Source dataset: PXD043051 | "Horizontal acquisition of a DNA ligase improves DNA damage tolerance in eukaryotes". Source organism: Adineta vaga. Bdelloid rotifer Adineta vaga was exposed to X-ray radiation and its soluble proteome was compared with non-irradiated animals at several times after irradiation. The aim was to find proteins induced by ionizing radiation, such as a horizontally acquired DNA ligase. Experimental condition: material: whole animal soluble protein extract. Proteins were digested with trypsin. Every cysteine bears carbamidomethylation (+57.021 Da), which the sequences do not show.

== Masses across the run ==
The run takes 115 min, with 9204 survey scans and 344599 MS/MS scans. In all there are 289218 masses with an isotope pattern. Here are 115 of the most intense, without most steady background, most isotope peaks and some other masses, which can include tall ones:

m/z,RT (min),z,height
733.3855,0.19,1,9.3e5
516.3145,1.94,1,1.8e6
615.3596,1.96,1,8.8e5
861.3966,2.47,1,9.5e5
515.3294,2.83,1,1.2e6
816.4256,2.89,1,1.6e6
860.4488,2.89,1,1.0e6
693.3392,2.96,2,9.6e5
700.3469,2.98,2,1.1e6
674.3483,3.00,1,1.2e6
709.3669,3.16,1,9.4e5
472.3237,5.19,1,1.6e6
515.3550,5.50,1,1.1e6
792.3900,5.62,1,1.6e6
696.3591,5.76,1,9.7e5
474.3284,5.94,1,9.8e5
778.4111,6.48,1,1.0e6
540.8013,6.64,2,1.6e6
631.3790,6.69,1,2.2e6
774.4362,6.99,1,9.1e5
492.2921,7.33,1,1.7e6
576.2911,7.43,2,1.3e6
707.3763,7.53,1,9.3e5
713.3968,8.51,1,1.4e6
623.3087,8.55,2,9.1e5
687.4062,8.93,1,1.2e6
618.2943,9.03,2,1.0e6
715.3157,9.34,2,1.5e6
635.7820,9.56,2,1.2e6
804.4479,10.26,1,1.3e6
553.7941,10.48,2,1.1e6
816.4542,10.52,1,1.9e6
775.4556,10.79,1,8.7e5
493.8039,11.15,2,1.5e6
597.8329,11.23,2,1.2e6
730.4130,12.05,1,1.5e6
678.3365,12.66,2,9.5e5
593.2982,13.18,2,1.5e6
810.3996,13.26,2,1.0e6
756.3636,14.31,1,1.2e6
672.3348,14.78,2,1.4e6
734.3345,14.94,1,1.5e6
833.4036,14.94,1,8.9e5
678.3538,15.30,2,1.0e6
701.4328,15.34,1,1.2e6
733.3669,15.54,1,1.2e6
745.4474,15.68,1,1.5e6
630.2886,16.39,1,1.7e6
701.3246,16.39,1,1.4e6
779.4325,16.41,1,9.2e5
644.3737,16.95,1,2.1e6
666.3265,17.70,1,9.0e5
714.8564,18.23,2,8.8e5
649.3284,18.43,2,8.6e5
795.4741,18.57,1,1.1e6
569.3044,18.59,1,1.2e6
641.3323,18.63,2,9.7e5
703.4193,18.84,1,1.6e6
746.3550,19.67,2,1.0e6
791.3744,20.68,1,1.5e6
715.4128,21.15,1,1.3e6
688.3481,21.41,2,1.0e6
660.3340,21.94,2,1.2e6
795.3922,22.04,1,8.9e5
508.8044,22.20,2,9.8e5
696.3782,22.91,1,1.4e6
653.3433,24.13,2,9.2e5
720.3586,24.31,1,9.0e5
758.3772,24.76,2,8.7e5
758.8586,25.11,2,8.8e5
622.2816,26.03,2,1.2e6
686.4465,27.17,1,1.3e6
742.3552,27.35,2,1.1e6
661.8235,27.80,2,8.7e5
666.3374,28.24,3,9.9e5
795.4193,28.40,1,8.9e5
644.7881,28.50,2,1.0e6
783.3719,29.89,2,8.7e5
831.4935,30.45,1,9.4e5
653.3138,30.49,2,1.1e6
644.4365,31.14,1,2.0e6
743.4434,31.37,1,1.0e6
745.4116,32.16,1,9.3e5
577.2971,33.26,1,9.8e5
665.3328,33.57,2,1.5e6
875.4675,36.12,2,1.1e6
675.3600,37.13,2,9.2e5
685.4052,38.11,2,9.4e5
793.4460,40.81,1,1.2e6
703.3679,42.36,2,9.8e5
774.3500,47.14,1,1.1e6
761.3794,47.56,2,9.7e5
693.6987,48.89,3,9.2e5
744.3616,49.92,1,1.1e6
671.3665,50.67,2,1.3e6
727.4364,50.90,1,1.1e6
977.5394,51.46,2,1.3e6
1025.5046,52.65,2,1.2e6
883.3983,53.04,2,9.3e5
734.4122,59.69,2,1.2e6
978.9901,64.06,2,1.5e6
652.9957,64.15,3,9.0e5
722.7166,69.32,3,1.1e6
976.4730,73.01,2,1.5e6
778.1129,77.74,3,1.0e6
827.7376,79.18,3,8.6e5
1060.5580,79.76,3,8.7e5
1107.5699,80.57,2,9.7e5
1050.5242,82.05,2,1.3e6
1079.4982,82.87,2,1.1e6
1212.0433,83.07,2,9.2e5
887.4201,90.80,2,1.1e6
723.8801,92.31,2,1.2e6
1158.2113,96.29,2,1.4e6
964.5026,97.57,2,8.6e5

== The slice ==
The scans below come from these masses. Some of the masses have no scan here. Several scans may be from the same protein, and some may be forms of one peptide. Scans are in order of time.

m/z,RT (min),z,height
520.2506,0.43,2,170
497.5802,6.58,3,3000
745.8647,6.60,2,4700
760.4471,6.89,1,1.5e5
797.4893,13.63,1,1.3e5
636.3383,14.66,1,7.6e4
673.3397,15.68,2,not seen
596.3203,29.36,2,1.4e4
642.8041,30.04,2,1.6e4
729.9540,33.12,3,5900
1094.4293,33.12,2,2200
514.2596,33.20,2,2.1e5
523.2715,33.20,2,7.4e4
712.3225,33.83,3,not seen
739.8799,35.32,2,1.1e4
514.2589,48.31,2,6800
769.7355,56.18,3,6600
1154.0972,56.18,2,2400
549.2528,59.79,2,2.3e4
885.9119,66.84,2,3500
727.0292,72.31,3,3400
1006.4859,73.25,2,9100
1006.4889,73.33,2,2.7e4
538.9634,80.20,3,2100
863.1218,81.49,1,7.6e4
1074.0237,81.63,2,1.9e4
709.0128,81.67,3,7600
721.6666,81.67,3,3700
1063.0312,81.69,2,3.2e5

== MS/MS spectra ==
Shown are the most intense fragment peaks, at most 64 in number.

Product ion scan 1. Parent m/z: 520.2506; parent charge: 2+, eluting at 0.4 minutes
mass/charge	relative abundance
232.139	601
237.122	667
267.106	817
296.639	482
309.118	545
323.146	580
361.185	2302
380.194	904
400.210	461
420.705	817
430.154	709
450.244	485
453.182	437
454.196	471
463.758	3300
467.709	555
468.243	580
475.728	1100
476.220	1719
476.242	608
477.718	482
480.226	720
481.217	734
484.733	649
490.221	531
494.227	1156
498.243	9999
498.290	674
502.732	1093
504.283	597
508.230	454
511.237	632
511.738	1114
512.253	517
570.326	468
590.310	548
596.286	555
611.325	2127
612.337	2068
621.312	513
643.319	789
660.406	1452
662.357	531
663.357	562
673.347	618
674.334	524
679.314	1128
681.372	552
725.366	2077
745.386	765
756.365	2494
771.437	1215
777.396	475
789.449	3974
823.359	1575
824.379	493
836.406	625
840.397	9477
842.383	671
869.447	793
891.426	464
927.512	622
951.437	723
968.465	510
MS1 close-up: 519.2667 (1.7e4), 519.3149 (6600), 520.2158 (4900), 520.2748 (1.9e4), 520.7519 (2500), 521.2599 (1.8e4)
ID: AQDNIHEGR
Conf.: almost certain
Annotated peaks: 232.139 [y2]; 361.185 [y3]; 498.243 [y4]; 611.325 [y5]; 725.366 [y6]; 840.397 [y7]; 420.705 [y7++]; 968.465 [y8]; 484.733 [y8++]; 679.314 [b6]; 480.226 [y4-H2O]; 481.217 [y4-NH3]; 823.359 [y7-NH3]; 951.437 [y8-NH3]; 475.728 [y8-H2O++]; 476.220 [y8-NH3++]; 511.237 [prec-H2O++]; 511.738 [prec-NH3++]; 380.194 [int(IHE)]

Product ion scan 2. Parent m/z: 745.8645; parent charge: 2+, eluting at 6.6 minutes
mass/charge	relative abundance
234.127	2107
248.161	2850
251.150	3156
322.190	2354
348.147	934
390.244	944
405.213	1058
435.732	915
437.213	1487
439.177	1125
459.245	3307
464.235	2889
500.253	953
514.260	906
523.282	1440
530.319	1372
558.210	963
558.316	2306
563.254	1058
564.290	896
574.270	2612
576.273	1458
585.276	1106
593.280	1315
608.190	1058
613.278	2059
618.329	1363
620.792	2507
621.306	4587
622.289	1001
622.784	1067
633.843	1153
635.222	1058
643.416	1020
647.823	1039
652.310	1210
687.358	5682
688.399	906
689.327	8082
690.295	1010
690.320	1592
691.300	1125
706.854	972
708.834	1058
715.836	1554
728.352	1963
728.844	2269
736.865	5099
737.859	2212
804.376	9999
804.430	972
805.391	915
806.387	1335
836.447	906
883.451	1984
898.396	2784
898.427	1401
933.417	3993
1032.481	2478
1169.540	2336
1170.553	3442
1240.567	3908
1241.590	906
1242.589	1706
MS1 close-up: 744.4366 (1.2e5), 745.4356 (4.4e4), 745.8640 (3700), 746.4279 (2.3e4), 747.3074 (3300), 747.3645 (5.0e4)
ID: LHAHVEPNETDTK
Conf.: almost certain
Annotated peaks: 248.161 [y2]; 464.235 [y4]; 593.280 [y5]; 804.376 [y7]; 933.417 [y8]; 1032.481 [y9]; 1169.540 [y10]; 585.276 [y10++]; 1240.567 [y11]; 620.792 [y11++]; 689.327 [y12++]; 251.150 [b2]; 322.190 [b3]; 459.245 [b4]; 558.316 [b5]; 687.358 [b6]; 514.260 [b9++]; 622.289 [b11++]; 690.295 [y6-NH3]; 576.273 [y10-H2O++]; 613.278 [b11-H2O++]; 530.319 [a5]; 736.865 [prec-H2O++]; 437.213 [int(AHVE)]

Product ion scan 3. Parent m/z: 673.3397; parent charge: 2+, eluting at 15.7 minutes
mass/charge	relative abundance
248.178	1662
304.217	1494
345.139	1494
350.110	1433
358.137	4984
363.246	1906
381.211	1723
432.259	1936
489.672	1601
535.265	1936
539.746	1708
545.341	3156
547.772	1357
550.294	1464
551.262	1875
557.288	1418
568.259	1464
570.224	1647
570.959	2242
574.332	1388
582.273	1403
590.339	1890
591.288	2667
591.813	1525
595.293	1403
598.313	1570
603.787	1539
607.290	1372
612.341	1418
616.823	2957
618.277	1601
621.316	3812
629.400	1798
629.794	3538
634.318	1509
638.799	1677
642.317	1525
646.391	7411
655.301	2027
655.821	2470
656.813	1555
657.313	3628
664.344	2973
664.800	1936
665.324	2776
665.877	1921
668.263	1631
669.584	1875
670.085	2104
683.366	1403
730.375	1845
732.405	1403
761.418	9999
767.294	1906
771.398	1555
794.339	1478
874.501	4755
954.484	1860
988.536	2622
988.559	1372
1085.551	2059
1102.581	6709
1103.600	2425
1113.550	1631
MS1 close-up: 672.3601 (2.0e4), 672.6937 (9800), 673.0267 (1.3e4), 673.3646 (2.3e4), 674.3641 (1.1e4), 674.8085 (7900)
ID: NENNLDTIEKR
Conf.: almost certain
Annotated peaks: 432.259 [y3]; 545.341 [y4]; 646.391 [y5]; 761.418 [y6]; 381.211 [y6++]; 874.501 [y7]; 988.536 [y8]; 1102.581 [y9]; 358.137 [b3]; 1085.551 [y9-NH3]

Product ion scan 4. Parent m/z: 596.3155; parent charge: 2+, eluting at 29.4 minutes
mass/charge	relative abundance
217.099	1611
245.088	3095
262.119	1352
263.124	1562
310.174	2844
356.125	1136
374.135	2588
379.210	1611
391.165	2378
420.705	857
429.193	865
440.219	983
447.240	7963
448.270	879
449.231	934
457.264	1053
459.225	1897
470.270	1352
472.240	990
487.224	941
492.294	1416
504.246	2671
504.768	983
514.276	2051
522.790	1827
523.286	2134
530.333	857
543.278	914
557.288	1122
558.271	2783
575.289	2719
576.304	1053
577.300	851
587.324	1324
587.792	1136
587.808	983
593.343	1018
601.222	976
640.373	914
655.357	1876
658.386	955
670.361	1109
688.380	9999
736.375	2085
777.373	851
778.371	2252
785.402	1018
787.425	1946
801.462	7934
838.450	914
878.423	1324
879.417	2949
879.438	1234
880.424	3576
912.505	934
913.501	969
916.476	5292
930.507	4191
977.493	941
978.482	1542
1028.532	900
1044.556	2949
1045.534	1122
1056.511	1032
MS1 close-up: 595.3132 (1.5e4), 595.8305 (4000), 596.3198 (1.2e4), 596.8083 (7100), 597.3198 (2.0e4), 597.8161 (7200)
ID: FNELLQHYK
Conf.: almost certain
Annotated peaks: 310.174 [y2]; 447.240 [y3]; 575.289 [y4]; 688.380 [y5]; 801.462 [y6]; 930.507 [y7]; 1044.556 [y8]; 262.119 [b2]; 391.165 [b3]; 504.246 [b4]; 557.288 [y4-H2O]; 558.271 [y4-NH3]; 912.505 [y7-H2O]; 245.088 [b2-NH3]; 374.135 [b3-NH3]; 487.224 [b4-NH3]; 587.792 [prec-NH3++]; 379.210 [int(LQH)]; 429.193 [int(QHY)]; 492.294 [int(LLQH)]; 913.501 [y7-H2O 13C]

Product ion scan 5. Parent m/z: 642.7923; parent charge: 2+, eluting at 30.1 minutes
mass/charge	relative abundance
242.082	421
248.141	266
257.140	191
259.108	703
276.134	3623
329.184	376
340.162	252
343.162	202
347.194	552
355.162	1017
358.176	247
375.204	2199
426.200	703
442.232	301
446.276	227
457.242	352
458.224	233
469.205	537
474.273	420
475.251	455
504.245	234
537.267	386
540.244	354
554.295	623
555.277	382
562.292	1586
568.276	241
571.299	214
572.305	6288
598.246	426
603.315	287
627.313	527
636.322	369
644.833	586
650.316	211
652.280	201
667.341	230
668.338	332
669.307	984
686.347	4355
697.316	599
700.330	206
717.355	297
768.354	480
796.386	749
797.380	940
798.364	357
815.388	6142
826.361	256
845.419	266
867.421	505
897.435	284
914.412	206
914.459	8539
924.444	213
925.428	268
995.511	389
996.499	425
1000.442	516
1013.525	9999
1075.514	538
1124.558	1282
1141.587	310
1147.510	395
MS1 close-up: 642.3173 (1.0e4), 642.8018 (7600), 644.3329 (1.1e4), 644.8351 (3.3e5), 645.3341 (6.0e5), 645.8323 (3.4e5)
ID: HFEYEVSSMR
Conf.: less likely
Annotated peaks: 1000.442 [y8]; 1147.510 [y9]; 257.140 [a2]

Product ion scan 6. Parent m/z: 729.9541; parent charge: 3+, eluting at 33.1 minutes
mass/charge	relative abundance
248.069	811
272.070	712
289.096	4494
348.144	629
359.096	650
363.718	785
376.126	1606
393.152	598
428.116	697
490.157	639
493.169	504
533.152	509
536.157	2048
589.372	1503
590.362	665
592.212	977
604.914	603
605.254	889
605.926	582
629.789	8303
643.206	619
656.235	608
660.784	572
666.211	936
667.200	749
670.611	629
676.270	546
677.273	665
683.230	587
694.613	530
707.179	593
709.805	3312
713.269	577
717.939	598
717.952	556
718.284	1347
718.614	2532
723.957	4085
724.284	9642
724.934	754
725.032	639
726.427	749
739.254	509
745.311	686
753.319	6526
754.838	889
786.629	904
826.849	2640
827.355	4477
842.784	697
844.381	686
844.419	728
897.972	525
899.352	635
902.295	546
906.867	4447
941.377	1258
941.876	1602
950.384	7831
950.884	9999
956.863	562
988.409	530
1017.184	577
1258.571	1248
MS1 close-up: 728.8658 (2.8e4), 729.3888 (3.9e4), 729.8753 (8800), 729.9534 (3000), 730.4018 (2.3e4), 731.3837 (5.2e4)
ID: CQSCFSCPCCN[+0.9840]HTLVTR
Conf.: almost certain
Annotated peaks: 589.372 [y5]; 726.427 [y6]; 363.718 [y6++]; 1258.571 [y10]; 629.789 [y10++]; 709.805 [y11++]; 753.319 [y12++]; 826.849 [y13++]; 906.867 [y14++]; 604.914 [y14+++]; 950.384 [y15++]; 289.096 [b2]; 376.126 [b3]; 536.157 [b4]; 683.230 [b5]; 956.863 [b15++]; 941.377 [y15-H2O++]; 941.876 [y15-NH3++]; 272.070 [b2-NH3]; 359.096 [b3-NH3]; 666.211 [b5-NH3]; 723.957 [prec-H2O+++]; 724.284 [prec-NH3+++]; 248.069 [int(SC)]; 533.152 [int(PCCN[+0.9840])]; 605.254 [y14+++ 13C]; 827.355 [y13++ 13C]; 950.884 [y15++ 13C]

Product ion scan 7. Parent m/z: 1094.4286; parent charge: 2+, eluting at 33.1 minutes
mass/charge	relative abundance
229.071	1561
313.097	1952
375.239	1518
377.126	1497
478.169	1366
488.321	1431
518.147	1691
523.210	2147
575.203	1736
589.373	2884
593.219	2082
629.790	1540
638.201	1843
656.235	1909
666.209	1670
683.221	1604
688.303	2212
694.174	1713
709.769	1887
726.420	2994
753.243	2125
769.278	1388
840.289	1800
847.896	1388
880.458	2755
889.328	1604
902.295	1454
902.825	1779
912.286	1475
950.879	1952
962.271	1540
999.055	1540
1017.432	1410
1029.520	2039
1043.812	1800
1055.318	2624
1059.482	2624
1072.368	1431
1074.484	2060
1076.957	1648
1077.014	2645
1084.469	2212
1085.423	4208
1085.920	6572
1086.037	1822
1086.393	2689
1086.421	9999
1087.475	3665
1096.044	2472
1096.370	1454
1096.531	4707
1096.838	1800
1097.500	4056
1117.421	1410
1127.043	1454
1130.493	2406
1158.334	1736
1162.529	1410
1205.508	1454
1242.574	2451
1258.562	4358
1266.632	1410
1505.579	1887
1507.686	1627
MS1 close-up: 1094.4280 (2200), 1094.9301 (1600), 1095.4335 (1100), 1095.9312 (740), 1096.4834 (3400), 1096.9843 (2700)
Same neutral mass as scan 6, at another charge and at about the same time. The peaks in common include scan 6's b5, y5, y6, y10 and y10++.
ID: CQSCFSCPCCN[+0.9840]HTLVTR
Conf.: about even
Annotated peaks: 375.239 [y3]; 488.321 [y4]; 589.373 [y5]; 726.420 [y6]; 1258.562 [y10]; 629.790 [y10++]; 683.221 [b5]; 518.147 [b4-H2O]; 666.209 [b5-NH3]; 753.243 [b6-NH3]; 912.286 [b7-H2O]; 1085.423 [prec-H2O++]; 1085.920 [prec-NH3++]; 1086.421 [prec-NH3++ 13C]

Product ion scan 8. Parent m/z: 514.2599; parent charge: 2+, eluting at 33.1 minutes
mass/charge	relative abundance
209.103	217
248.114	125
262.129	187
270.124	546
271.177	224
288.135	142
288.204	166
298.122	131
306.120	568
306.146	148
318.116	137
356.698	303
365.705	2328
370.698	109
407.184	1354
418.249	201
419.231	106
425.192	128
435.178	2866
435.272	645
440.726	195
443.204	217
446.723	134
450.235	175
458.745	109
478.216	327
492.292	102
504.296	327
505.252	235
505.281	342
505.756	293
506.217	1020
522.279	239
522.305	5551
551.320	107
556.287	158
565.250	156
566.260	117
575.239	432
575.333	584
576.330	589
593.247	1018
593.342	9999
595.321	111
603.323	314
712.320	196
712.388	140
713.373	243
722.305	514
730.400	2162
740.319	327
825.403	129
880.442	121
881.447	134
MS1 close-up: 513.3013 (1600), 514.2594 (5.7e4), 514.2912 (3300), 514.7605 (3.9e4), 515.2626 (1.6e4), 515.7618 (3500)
ID: [-18.0106]-EWHTGFIR
Conf.: highly likely
Annotated peaks: 288.204 [y2]; 435.272 [y3]; 492.292 [y4]; 593.342 [y5]; 730.400 [y6]; 365.705 [y6++]; 458.745 [y7++]; 298.122 [b2]; 435.178 [b3]; 593.247 [b5]; 740.319 [b6]; 271.177 [y2-NH3]; 418.249 [y3-NH3]; 575.333 [y5-H2O]; 712.388 [y6-H2O]; 713.373 [y6-NH3]; 356.698 [y6-H2O++]; 450.235 [y7-NH3++]; 575.239 [b5-H2O]; 722.305 [b6-H2O]; 270.124 [a2]; 407.184 [a3]; 565.250 [a5]; 712.320 [a6]; 505.252 [prec-H2O++]; 288.135 [int(TGF-H2O)]; 306.146 [int(TGF)]; 419.231 [int(TGFI)]; 425.192 [int(WHT)]; 443.204 [int(HTGF)]; 505.756 [prec-H2O++ 13C]

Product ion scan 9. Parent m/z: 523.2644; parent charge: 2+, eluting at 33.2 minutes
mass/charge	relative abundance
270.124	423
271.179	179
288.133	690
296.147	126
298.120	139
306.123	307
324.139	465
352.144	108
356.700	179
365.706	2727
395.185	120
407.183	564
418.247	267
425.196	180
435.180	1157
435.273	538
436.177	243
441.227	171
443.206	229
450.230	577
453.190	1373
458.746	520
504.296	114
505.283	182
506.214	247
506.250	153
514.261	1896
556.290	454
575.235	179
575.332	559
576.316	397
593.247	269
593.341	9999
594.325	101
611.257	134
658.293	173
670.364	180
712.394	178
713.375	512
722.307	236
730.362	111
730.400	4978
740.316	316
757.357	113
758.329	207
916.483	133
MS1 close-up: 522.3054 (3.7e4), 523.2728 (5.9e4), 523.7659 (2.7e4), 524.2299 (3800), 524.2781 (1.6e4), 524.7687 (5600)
Compared with scan 8, the neutral mass is about 18.01 Da heavier. Shared peaks include scan 8's y3, y5, y6, y6++ and y7++. Shifted by that mass: scan 8's b3 to 453.190, b5 to 611.257, b6 to 758.329.
ID: EWHTGFIR
Conf.: almost certain
Annotated peaks: 435.273 [y3]; 593.341 [y5]; 730.400 [y6]; 365.706 [y6++]; 916.483 [y7]; 458.746 [y7++]; 453.190 [b3]; 611.257 [b5]; 758.329 [b6]; 271.179 [y2-NH3]; 418.247 [y3-NH3]; 575.332 [y5-H2O]; 576.316 [y5-NH3]; 712.394 [y6-H2O]; 713.375 [y6-NH3]; 356.700 [y6-H2O++]; 450.230 [y7-NH3++]; 298.120 [b2-H2O]; 435.180 [b3-H2O]; 593.247 [b5-H2O]; 740.316 [b6-H2O]; 288.133 [a2]; 425.196 [a3]; 514.261 [prec-H2O++]; 443.206 [int(HTGF)]

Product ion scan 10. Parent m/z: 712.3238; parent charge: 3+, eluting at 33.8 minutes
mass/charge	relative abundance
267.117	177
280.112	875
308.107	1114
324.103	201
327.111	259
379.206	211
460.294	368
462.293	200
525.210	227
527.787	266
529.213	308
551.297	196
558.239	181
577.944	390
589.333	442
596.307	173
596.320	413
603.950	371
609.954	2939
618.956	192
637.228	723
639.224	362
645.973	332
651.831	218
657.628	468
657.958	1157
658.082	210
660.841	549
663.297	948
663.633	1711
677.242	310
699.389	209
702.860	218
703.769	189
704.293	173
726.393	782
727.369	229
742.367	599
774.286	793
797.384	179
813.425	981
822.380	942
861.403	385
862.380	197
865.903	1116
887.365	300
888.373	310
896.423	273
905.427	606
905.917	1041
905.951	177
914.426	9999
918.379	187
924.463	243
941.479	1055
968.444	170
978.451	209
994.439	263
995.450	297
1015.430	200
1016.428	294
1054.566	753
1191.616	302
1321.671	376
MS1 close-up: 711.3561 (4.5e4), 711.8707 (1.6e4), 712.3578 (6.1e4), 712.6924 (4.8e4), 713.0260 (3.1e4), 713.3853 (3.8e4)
ID: FCPSCYEHLQSHEAITR
Conf.: almost certain
Annotated peaks: 460.294 [y4]; 589.333 [y5]; 726.393 [y6]; 813.425 [y7]; 941.479 [y8]; 1054.566 [y9]; 527.787 [y9++]; 1191.616 [y10]; 596.320 [y10++]; 660.841 [y11++]; 742.367 [y12++]; 822.380 [y13++]; 865.903 [y14++]; 914.426 [y15++]; 609.954 [y15+++]; 994.439 [y16++]; 663.297 [y16+++]; 308.107 [b2]; 924.463 [y8-NH3]; 651.831 [y11-H2O++]; 905.427 [y15-H2O++]; 905.917 [y15-NH3++]; 280.112 [a2]; 324.103 [int(CY)]; 637.228 [int(PSCYE)]; 774.286 [int(PSCYEH)]; 663.633 [y16+++ 13C]

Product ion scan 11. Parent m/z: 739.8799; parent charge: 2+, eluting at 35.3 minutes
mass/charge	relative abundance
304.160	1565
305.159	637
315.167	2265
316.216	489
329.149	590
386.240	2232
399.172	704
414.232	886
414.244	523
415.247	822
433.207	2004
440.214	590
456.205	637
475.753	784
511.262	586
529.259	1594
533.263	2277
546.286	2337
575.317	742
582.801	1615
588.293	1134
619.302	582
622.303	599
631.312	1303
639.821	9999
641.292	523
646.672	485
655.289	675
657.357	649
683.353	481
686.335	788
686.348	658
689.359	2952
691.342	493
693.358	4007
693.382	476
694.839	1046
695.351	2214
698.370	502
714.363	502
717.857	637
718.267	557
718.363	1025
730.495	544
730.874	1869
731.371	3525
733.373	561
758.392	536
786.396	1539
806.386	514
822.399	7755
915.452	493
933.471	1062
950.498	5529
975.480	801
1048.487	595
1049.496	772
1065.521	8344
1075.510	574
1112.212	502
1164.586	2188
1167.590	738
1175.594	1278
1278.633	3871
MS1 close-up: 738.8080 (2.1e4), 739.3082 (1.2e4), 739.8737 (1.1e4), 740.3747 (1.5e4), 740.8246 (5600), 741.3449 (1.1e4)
ID: TVNVDKEFIEER
Conf.: almost certain
Annotated peaks: 304.160 [y2]; 433.207 [y3]; 546.286 [y4]; 693.358 [y5]; 822.399 [y6]; 950.498 [y7]; 475.753 [y7++]; 1065.521 [y8]; 533.263 [y8++]; 1164.586 [y9]; 582.801 [y9++]; 1278.633 [y10]; 639.821 [y10++]; 689.359 [y11++]; 315.167 [b3]; 414.232 [b4]; 529.259 [b5]; 657.357 [b6]; 786.396 [b7]; 933.471 [b8]; 1175.594 [b10]; 588.293 [b10++]; 1048.487 [y8-NH3]; 631.312 [y10-NH3++]; 915.452 [b8-H2O]; 386.240 [a4]; 730.874 [prec-H2O++]; 731.371 [prec-NH3++]; 1049.496 [y8-NH3 13C]

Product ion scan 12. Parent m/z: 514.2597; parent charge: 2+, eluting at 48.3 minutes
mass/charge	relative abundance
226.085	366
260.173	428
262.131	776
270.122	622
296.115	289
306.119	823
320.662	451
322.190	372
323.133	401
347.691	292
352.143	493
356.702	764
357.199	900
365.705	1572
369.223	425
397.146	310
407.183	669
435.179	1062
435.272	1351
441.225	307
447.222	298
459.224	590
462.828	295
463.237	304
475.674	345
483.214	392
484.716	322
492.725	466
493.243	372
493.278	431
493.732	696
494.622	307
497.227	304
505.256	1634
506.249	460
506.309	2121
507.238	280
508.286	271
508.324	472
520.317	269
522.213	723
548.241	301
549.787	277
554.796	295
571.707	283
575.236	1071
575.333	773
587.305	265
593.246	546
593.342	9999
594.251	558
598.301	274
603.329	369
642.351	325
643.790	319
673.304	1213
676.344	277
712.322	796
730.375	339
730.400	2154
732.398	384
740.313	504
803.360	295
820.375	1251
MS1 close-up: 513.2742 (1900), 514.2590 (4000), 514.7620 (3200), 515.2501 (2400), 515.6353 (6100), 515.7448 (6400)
ID: [-18.0106]-EWHTGFIR
Conf.: less likely
Annotated peaks: 435.272 [y3]; 593.342 [y5]; 730.400 [y6]; 365.705 [y6++]; 435.179 [b3]; 593.246 [b5]; 740.313 [b6]; 575.333 [y5-H2O]; 356.702 [y6-H2O++]; 575.236 [b5-H2O]; 270.122 [a2]; 407.183 [a3]; 712.322 [a6]; 505.256 [prec-H2O++]

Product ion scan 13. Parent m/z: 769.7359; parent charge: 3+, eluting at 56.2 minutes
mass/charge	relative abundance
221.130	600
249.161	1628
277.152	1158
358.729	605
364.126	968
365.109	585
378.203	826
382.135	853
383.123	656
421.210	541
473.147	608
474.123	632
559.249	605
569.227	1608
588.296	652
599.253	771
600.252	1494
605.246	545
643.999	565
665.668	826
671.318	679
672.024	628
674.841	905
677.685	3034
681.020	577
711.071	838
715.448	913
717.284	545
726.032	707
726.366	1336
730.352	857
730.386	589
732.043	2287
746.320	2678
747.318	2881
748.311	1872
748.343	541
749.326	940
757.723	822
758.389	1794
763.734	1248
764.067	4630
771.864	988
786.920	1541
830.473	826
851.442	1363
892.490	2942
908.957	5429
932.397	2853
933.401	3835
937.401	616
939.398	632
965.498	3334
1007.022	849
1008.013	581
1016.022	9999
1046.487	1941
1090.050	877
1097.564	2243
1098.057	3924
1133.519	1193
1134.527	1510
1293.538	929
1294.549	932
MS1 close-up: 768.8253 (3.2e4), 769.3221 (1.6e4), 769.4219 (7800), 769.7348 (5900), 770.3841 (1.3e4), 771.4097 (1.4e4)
ID: IYTLDEIREENTDKELIGR
Conf.: almost certain
Annotated peaks: 715.448 [y6]; 830.473 [y7]; 730.386 [y12++]; 786.920 [y13++]; 851.442 [y14++]; 908.957 [y15++]; 965.498 [y16++]; 643.999 [y16+++]; 1016.022 [y17++]; 677.685 [y17+++]; 1097.564 [y18++]; 732.043 [y18+++]; 277.152 [b2]; 378.203 [b3]; 1007.022 [y17-H2O++]; 730.352 [b12-H2O++]; 249.161 [a2]; 763.734 [prec-H2O+++]; 1098.057 [y18++ 13C]

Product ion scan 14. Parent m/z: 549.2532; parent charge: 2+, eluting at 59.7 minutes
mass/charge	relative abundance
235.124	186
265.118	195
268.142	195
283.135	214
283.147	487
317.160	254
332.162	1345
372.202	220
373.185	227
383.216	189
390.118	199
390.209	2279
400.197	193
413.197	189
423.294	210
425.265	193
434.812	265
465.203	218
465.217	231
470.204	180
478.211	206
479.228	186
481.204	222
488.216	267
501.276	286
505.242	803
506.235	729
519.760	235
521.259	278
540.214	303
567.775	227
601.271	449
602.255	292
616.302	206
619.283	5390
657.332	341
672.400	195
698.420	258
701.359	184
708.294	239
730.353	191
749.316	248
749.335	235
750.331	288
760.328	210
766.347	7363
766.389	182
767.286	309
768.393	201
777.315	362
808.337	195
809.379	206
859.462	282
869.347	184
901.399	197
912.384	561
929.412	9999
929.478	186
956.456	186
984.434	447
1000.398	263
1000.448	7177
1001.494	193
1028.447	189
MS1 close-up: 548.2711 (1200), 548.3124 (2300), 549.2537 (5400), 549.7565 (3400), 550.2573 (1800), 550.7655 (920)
ID: none found

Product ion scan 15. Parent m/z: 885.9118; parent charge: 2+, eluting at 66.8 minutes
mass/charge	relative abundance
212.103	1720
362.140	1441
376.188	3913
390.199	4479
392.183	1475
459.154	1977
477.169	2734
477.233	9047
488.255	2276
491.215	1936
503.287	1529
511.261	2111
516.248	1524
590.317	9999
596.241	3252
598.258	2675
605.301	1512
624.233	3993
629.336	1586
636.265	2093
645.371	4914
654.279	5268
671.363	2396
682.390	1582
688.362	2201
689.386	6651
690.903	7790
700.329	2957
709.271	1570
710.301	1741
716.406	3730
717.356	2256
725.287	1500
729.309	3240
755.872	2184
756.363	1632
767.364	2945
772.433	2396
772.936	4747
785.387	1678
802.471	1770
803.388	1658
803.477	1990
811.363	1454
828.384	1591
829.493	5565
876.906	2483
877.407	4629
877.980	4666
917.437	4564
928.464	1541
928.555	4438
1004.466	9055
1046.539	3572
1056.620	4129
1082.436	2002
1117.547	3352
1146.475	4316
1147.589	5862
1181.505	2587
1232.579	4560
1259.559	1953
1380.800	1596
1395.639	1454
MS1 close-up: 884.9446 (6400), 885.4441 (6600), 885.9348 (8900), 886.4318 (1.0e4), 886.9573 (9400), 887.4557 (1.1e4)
ID: FDLYDISNDGQIDQK
Conf.: almost certain
Annotated peaks: 390.199 [y3]; 503.287 [y4]; 688.362 [y6]; 803.388 [y7]; 917.437 [y8]; 1004.466 [y9]; 1117.547 [y10]; 1232.579 [y11]; 1395.639 [y12]; 376.188 [b3]; 654.279 [b5]; 767.364 [b6]; 785.387 [y7-H2O]; 636.265 [b5-H2O]; 876.906 [prec-H2O++]; 877.407 [prec-NH3++]; 392.183 [int(DLY)]

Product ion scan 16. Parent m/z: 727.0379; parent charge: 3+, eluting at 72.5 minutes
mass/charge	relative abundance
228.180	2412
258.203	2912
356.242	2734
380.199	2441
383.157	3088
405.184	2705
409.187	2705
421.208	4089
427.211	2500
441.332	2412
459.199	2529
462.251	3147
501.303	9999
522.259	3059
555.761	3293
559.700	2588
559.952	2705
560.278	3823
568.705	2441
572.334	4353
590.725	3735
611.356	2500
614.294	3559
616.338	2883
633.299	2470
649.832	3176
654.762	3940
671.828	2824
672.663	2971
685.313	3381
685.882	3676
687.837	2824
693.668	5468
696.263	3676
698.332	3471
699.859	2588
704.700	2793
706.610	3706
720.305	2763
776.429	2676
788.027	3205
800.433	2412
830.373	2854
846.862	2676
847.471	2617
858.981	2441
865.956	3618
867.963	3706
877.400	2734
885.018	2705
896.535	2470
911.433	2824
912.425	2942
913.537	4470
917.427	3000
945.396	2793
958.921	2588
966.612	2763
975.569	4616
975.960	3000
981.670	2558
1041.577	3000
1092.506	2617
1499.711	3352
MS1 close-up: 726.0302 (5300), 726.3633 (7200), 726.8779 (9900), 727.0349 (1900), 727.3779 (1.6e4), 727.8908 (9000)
ID: YGDLCSLDTIQVDLVPDKK
Conf.: more likely than not
Annotated peaks: 913.537 [y8]; 685.882 [y12++]; 865.956 [y15++]; 696.263 [b6]

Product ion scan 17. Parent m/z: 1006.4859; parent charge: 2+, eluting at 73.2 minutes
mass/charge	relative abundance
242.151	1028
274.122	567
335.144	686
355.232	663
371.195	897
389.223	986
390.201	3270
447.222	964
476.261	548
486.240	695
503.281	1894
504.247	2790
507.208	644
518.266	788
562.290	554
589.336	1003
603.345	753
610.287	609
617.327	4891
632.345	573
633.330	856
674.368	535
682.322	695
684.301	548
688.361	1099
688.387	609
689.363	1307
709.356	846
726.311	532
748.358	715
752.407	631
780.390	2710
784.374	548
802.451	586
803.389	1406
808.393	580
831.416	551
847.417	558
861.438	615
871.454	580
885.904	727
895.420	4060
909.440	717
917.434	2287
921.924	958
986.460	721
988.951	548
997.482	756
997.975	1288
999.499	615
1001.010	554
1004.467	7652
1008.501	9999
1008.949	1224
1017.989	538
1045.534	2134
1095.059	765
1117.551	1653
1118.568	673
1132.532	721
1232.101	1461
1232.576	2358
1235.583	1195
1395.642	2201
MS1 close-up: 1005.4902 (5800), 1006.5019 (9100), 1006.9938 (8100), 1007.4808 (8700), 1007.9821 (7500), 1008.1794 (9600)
Relative to scan 15, the neutral mass is about 241.15 Da heavier. Recurring here: that scan's y4, y6, y7, y8, y9, y10, y11 and y12. Moved by the same mass: scan 15's b3 to 617.327 (b6 here), b5 to 895.420 (b8 here), b6 to 1008.501 (b9 here).
ID: AVAFDLYDISNDGQIDQK
Conf.: almost certain
Annotated peaks: 390.201 [y3]; 503.281 [y4]; 688.361 [y6]; 803.389 [y7]; 917.434 [y8]; 1004.467 [y9]; 1117.551 [y10]; 1232.576 [y11]; 1395.642 [y12]; 885.904 [y15++]; 242.151 [b3]; 389.223 [b4]; 504.247 [b5]; 617.327 [b6]; 780.390 [b7]; 895.420 [b8]; 1008.501 [b9]; 986.460 [y9-H2O]; 486.240 [b5-H2O]; 589.336 [a6]; 997.482 [prec-H2O++]; 997.975 [prec-NH3++]; 447.222 [int(AFDL)]; 507.208 [int(DLYD)]

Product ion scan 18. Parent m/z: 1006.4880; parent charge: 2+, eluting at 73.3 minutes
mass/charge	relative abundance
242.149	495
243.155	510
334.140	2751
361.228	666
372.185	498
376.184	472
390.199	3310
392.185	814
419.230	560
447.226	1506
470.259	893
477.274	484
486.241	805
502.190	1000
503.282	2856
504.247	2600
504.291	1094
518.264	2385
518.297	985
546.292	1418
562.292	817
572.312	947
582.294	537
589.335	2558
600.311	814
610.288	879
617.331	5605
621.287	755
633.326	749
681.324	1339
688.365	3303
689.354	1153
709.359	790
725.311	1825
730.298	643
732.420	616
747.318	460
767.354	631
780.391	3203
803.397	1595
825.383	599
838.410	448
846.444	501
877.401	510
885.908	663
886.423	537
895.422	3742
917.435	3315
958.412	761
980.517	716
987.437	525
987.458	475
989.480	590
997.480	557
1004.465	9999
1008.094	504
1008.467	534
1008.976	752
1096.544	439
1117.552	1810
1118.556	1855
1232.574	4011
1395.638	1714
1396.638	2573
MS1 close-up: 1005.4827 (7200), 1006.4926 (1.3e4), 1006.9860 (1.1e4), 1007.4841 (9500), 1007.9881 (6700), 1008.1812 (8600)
Same precursor as scan 17 and at about the same time. Shared peaks include that scan's y6, y7, y8, y9, y10, y11, y12 and y15++.
ID: AVAFDLYDISNDGQIDQK
Conf.: almost certain
Annotated peaks: 390.199 [y3]; 503.282 [y4]; 688.365 [y6]; 803.397 [y7]; 917.435 [y8]; 1004.465 [y9]; 1117.552 [y10]; 1232.574 [y11]; 1395.638 [y12]; 885.908 [y15++]; 242.149 [b3]; 504.247 [b5]; 617.331 [b6]; 780.391 [b7]; 895.422 [b8]; 372.185 [y3-H2O]; 987.437 [y9-NH3]; 486.241 [b5-H2O]; 589.335 [a6]; 997.480 [prec-H2O++]; 334.140 [int(AFD)]; 392.185 [int(DLY)]; 447.226 [int(AFDL)]; 1118.556 [y10 13C]; 1396.638 [y12 13C]

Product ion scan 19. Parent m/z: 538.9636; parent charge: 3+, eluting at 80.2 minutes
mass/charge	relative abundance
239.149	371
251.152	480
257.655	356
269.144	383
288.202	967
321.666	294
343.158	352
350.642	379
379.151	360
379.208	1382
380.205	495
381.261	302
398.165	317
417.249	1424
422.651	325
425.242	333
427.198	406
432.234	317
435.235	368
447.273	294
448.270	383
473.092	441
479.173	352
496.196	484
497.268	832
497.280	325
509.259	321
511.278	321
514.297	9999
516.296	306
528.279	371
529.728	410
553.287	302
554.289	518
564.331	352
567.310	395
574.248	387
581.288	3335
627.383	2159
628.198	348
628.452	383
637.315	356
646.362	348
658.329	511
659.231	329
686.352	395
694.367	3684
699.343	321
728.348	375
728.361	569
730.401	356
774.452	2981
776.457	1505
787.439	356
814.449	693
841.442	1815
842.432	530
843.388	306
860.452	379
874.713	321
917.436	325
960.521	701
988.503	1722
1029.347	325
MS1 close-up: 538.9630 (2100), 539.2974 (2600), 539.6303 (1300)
ID: LHQMALFFIPEIR
Conf.: almost certain
Annotated peaks: 288.202 [y2]; 417.249 [y3]; 514.297 [y4]; 257.655 [y4++]; 627.383 [y5]; 774.452 [y6]; 251.152 [b2]; 379.208 [b3]; 581.288 [b5]; 694.367 [b6]; 841.442 [b7]; 988.503 [b8]; 497.268 [y4-NH3]

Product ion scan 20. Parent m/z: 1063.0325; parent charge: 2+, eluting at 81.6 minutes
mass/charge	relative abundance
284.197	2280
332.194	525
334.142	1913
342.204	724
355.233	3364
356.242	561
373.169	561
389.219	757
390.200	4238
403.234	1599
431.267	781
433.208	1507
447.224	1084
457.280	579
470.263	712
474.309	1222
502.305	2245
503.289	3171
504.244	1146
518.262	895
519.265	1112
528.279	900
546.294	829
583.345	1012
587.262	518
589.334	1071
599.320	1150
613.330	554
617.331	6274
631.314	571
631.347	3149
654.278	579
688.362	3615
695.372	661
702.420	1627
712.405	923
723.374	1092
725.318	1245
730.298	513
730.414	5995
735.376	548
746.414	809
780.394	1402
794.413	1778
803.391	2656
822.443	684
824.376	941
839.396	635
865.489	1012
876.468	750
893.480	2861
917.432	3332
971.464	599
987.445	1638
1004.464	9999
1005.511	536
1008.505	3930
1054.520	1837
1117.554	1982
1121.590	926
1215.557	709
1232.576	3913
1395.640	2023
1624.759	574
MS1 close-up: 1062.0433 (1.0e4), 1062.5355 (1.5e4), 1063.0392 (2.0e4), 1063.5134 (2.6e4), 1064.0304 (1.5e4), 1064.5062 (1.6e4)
Compared with scan 18, this peptide measures about 113.09 Da heavier. The peaks in common include scan 18's y4, y6, y7, y8, y9, y10, y11 and y12. Moved by the same mass: scan 18's b3 to 355.233 (b4 here), b5 to 617.331 (b6 here), b6 to 730.414 (b7 here), b7 to 893.480 (b8 here), b8 to 1008.505 (b9 here).
ID: LAVAFDLYDISNDGQIDQK
Conf.: almost certain
Annotated peaks: 390.200 [y3]; 503.289 [y4]; 631.347 [y5]; 688.362 [y6]; 803.391 [y7]; 917.432 [y8]; 1004.464 [y9]; 1117.554 [y10]; 1232.576 [y11]; 1395.640 [y12]; 284.197 [b3]; 355.233 [b4]; 502.305 [b5]; 617.331 [b6]; 730.414 [b7]; 893.480 [b8]; 1008.505 [b9]; 1121.590 [b10]; 373.169 [y3-NH3]; 613.330 [y5-H2O]; 987.445 [y9-NH3]; 1215.557 [y11-NH3]; 599.320 [b6-H2O]; 712.405 [b7-H2O]; 474.309 [a5]; 589.334 [a6]; 702.420 [a7]; 865.489 [a8]; 1054.520 [prec-NH3++]; 334.142 [int(AFD)]; 389.219 [int(AVAF)]; 433.208 [int(VAFD)]; 447.224 [int(AFDL)]

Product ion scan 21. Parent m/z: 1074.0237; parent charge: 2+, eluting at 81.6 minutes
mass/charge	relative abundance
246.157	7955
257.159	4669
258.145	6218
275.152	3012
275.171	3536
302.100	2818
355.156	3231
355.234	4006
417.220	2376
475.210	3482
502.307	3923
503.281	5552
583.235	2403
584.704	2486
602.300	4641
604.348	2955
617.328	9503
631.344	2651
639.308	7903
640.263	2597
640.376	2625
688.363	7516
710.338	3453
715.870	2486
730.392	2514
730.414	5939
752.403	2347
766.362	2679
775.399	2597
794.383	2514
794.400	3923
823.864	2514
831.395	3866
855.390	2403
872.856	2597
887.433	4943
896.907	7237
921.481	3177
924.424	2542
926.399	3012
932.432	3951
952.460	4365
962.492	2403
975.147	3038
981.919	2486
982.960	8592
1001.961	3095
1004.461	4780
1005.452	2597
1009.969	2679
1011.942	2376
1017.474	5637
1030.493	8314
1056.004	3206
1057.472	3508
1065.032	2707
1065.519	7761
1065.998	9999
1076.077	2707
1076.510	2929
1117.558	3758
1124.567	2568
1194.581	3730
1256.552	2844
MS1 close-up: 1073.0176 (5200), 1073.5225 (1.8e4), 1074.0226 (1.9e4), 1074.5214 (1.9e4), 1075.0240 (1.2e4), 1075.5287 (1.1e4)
Compared with scan 20, the neutral mass is about 21.98 Da heavier. Shared peaks include that scan's b5, b6, b7, y4, y5, y6, y9 and y10. Shifted by that mass: scan 20's b9 to 1030.493.
ID: LAVAFDLYDISNDGQIDQK with a sodium ion in place of a proton (+21.982 Da); the site is not settled
Conf.: highly likely
Annotated peaks: 275.171 [y2]; 503.281 [y4]; 631.344 [y5]; 688.363 [y6]; 1004.461 [y9]; 1117.558 [y10]; 896.907 [y15++]; 932.432 [y16++]; 1017.474 [y18++]; 355.234 [b4]; 502.307 [b5]; 617.328 [b6]; 730.414 [b7]; 1030.493 [b9]; 257.159 [y2-H2O]; 258.145 [y2-NH3]; 1065.032 [prec-H2O++]; 1065.519 [prec-NH3++]

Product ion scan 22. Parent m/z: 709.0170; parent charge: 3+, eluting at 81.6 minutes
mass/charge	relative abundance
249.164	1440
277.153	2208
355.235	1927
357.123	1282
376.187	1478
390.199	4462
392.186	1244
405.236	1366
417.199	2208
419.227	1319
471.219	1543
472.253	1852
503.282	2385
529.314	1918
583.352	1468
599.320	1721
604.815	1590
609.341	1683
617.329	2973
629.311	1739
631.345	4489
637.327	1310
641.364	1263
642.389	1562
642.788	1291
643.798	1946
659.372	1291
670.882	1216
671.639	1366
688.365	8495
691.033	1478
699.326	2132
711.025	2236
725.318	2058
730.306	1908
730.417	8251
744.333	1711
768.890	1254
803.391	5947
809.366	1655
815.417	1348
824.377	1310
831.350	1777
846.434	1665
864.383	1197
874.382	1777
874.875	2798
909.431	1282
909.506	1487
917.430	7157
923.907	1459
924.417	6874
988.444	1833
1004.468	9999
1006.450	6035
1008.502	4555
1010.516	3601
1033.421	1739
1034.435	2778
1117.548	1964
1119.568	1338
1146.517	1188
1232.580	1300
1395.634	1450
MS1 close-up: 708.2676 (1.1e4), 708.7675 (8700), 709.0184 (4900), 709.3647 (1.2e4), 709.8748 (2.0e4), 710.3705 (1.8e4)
The same neutral mass as scan 20, in a different charge state and at about the same time. Shared peaks include that scan's y5, y6, y7, y8, y9, y10, y11 and y12.
ID: LAVAFDLYDISNDGQIDQK
Conf.: almost certain
Annotated peaks: 390.199 [y3]; 503.282 [y4]; 631.345 [y5]; 688.365 [y6]; 803.391 [y7]; 917.430 [y8]; 1004.468 [y9]; 1117.548 [y10]; 1232.580 [y11]; 1395.634 [y12]; 355.235 [b4]; 617.329 [b6]; 730.417 [b7]; 1008.502 [b9]; 599.320 [b6-H2O]; 277.153 [int(LY)]; 376.187 [int(FDL)]

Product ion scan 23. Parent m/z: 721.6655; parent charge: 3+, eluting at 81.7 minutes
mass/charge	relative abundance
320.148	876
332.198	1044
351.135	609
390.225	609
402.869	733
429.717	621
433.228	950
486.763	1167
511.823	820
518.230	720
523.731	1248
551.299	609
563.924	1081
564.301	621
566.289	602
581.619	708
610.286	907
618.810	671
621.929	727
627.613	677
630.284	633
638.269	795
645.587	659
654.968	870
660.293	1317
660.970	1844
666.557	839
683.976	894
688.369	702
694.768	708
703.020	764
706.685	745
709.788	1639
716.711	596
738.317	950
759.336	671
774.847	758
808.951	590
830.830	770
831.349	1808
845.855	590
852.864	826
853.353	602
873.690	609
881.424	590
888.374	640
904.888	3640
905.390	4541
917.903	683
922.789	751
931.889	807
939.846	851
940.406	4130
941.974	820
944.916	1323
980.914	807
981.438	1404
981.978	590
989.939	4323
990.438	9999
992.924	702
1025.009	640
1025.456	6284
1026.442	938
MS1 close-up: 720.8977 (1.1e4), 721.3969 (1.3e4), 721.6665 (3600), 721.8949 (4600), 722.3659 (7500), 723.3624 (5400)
ID: LAVAFDLYDISNDGQIDQK plus a calcium ion in place of two protons (+37.947 Da), site not determined
Conf.: less likely
Annotated peaks: 688.369 [y6]; 831.349 [y14++]; 904.888 [y15++]; 940.406 [y16++]; 989.939 [y17++]; 660.293 [y17+++]; 1025.456 [y18++]; 683.976 [y18+++]; 931.889 [y16-NH3++]; 981.438 [y17-NH3++]; 905.390 [y15++ 13C]; 990.438 [y17++ 13C]

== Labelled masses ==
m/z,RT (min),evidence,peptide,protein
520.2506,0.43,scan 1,AQDNIHEGR,Dynactin subunit 4 (A0A818IEC4)
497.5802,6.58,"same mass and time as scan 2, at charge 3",LHAHVEPNETDTK,Dynactin subunit 4 (A0A818IEC4)
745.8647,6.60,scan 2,LHAHVEPNETDTK,Dynactin subunit 4 (A0A818IEC4)
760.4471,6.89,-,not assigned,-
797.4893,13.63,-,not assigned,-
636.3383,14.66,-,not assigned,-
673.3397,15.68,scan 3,NENNLDTIEKR,Sorting nexin-8 (A0A814BJZ3)
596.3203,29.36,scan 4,FNELLQHYK,Dynactin subunit 4 (A0A818IEC4)
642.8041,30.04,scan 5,HFEYEVSSMR (only a guess),"Sorting nexin-8 (A0A814BJZ3), if the peptide is right"
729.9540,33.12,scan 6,CQSCFSCPCCN[+0.9840]HTLVTR,Dynactin subunit 4 (A0A818IEC4)
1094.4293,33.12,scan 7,CQSCFSCPCCN[+0.9840]HTLVTR (uncertain),"Dynactin subunit 4 (A0A818IEC4), if the peptide is right"
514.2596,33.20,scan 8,[-18.0106]-EWHTGFIR,EF-hand domain-containing protein (A0A814E8I0)
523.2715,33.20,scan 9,EWHTGFIR,EF-hand domain-containing protein (A0A814E8I0)
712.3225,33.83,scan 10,FCPSCYEHLQSHEAITR,Dynactin subunit 4 (A0A818IEC4)
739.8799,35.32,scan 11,TVNVDKEFIEER,Sorting nexin-8 (A0A814BJZ3)
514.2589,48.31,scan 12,[-18.0106]-EWHTGFIR (only a guess),"EF-hand domain-containing protein (A0A814E8I0), if the peptide is right"
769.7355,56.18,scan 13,IYTLDEIREENTDKELIGR,Dynactin subunit 4 (A0A818IEC4)
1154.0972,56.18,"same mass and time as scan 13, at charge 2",IYTLDEIREENTDKELIGR,Dynactin subunit 4 (A0A818IEC4)
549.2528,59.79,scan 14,not assigned,-
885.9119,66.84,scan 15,FDLYDISNDGQIDQK,EF-hand domain-containing protein (A0A814E8I0)
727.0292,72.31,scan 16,YGDLCSLDTIQVDLVPDKK (uncertain),"Sorting nexin-8 (A0A814BJZ3), if the peptide is right"
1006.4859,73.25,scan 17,AVAFDLYDISNDGQIDQK,EF-hand domain-containing protein (A0A814E8I0)
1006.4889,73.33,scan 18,AVAFDLYDISNDGQIDQK,EF-hand domain-containing protein (A0A814E8I0)
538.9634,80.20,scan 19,LHQMALFFIPEIR,Dynactin subunit 4 (A0A818IEC4)
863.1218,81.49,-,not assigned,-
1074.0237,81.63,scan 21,LAVAFDLYDISNDGQIDQK with a sodium ion in place of a proton (+21.982 Da); the site is not settled,EF-hand domain-containing protein (A0A814E8I0)
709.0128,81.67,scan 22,LAVAFDLYDISNDGQIDQK,EF-hand domain-containing protein (A0A814E8I0)
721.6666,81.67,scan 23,LAVAFDLYDISNDGQIDQK + a calcium ion in place of two protons (+37.947 Da) (site open) (only a guess),"EF-hand domain-containing protein (A0A814E8I0), if the peptide is right"
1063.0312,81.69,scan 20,LAVAFDLYDISNDGQIDQK,EF-hand domain-containing protein (A0A814E8I0)

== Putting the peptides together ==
- Scans 1, 2, 4, 6, 10, 13 and 19: 7 peptides of Dynactin subunit 4 (IZO911_LOCUS23713, A0A818IEC4, Adineta steineri). These scans cover residues 48-64, 68-84, 158-175, 329-341, 372-390 and 415-427 of its 520 residues. Scan 7 may belong here too.
- Scans 3 and 11: 2 peptides of Sorting nexin-8 (XAT740_LOCUS9369, A0A814BJZ3, Adineta ricciae). These scans cover residues 197-208 and 431-441 of its 516 residues. Scans 5 and 16 may belong here too.
- Scans 8, 9, 15, 17, 18, 20, 21 and 22: 4 peptides of EF-hand domain-containing protein (QVE165_LOCUS13079, A0A814E8I0, Adineta steineri). These scans cover residues 34-41 and 106-124 of its 190 residues. Scans 12 and 23 may belong here too.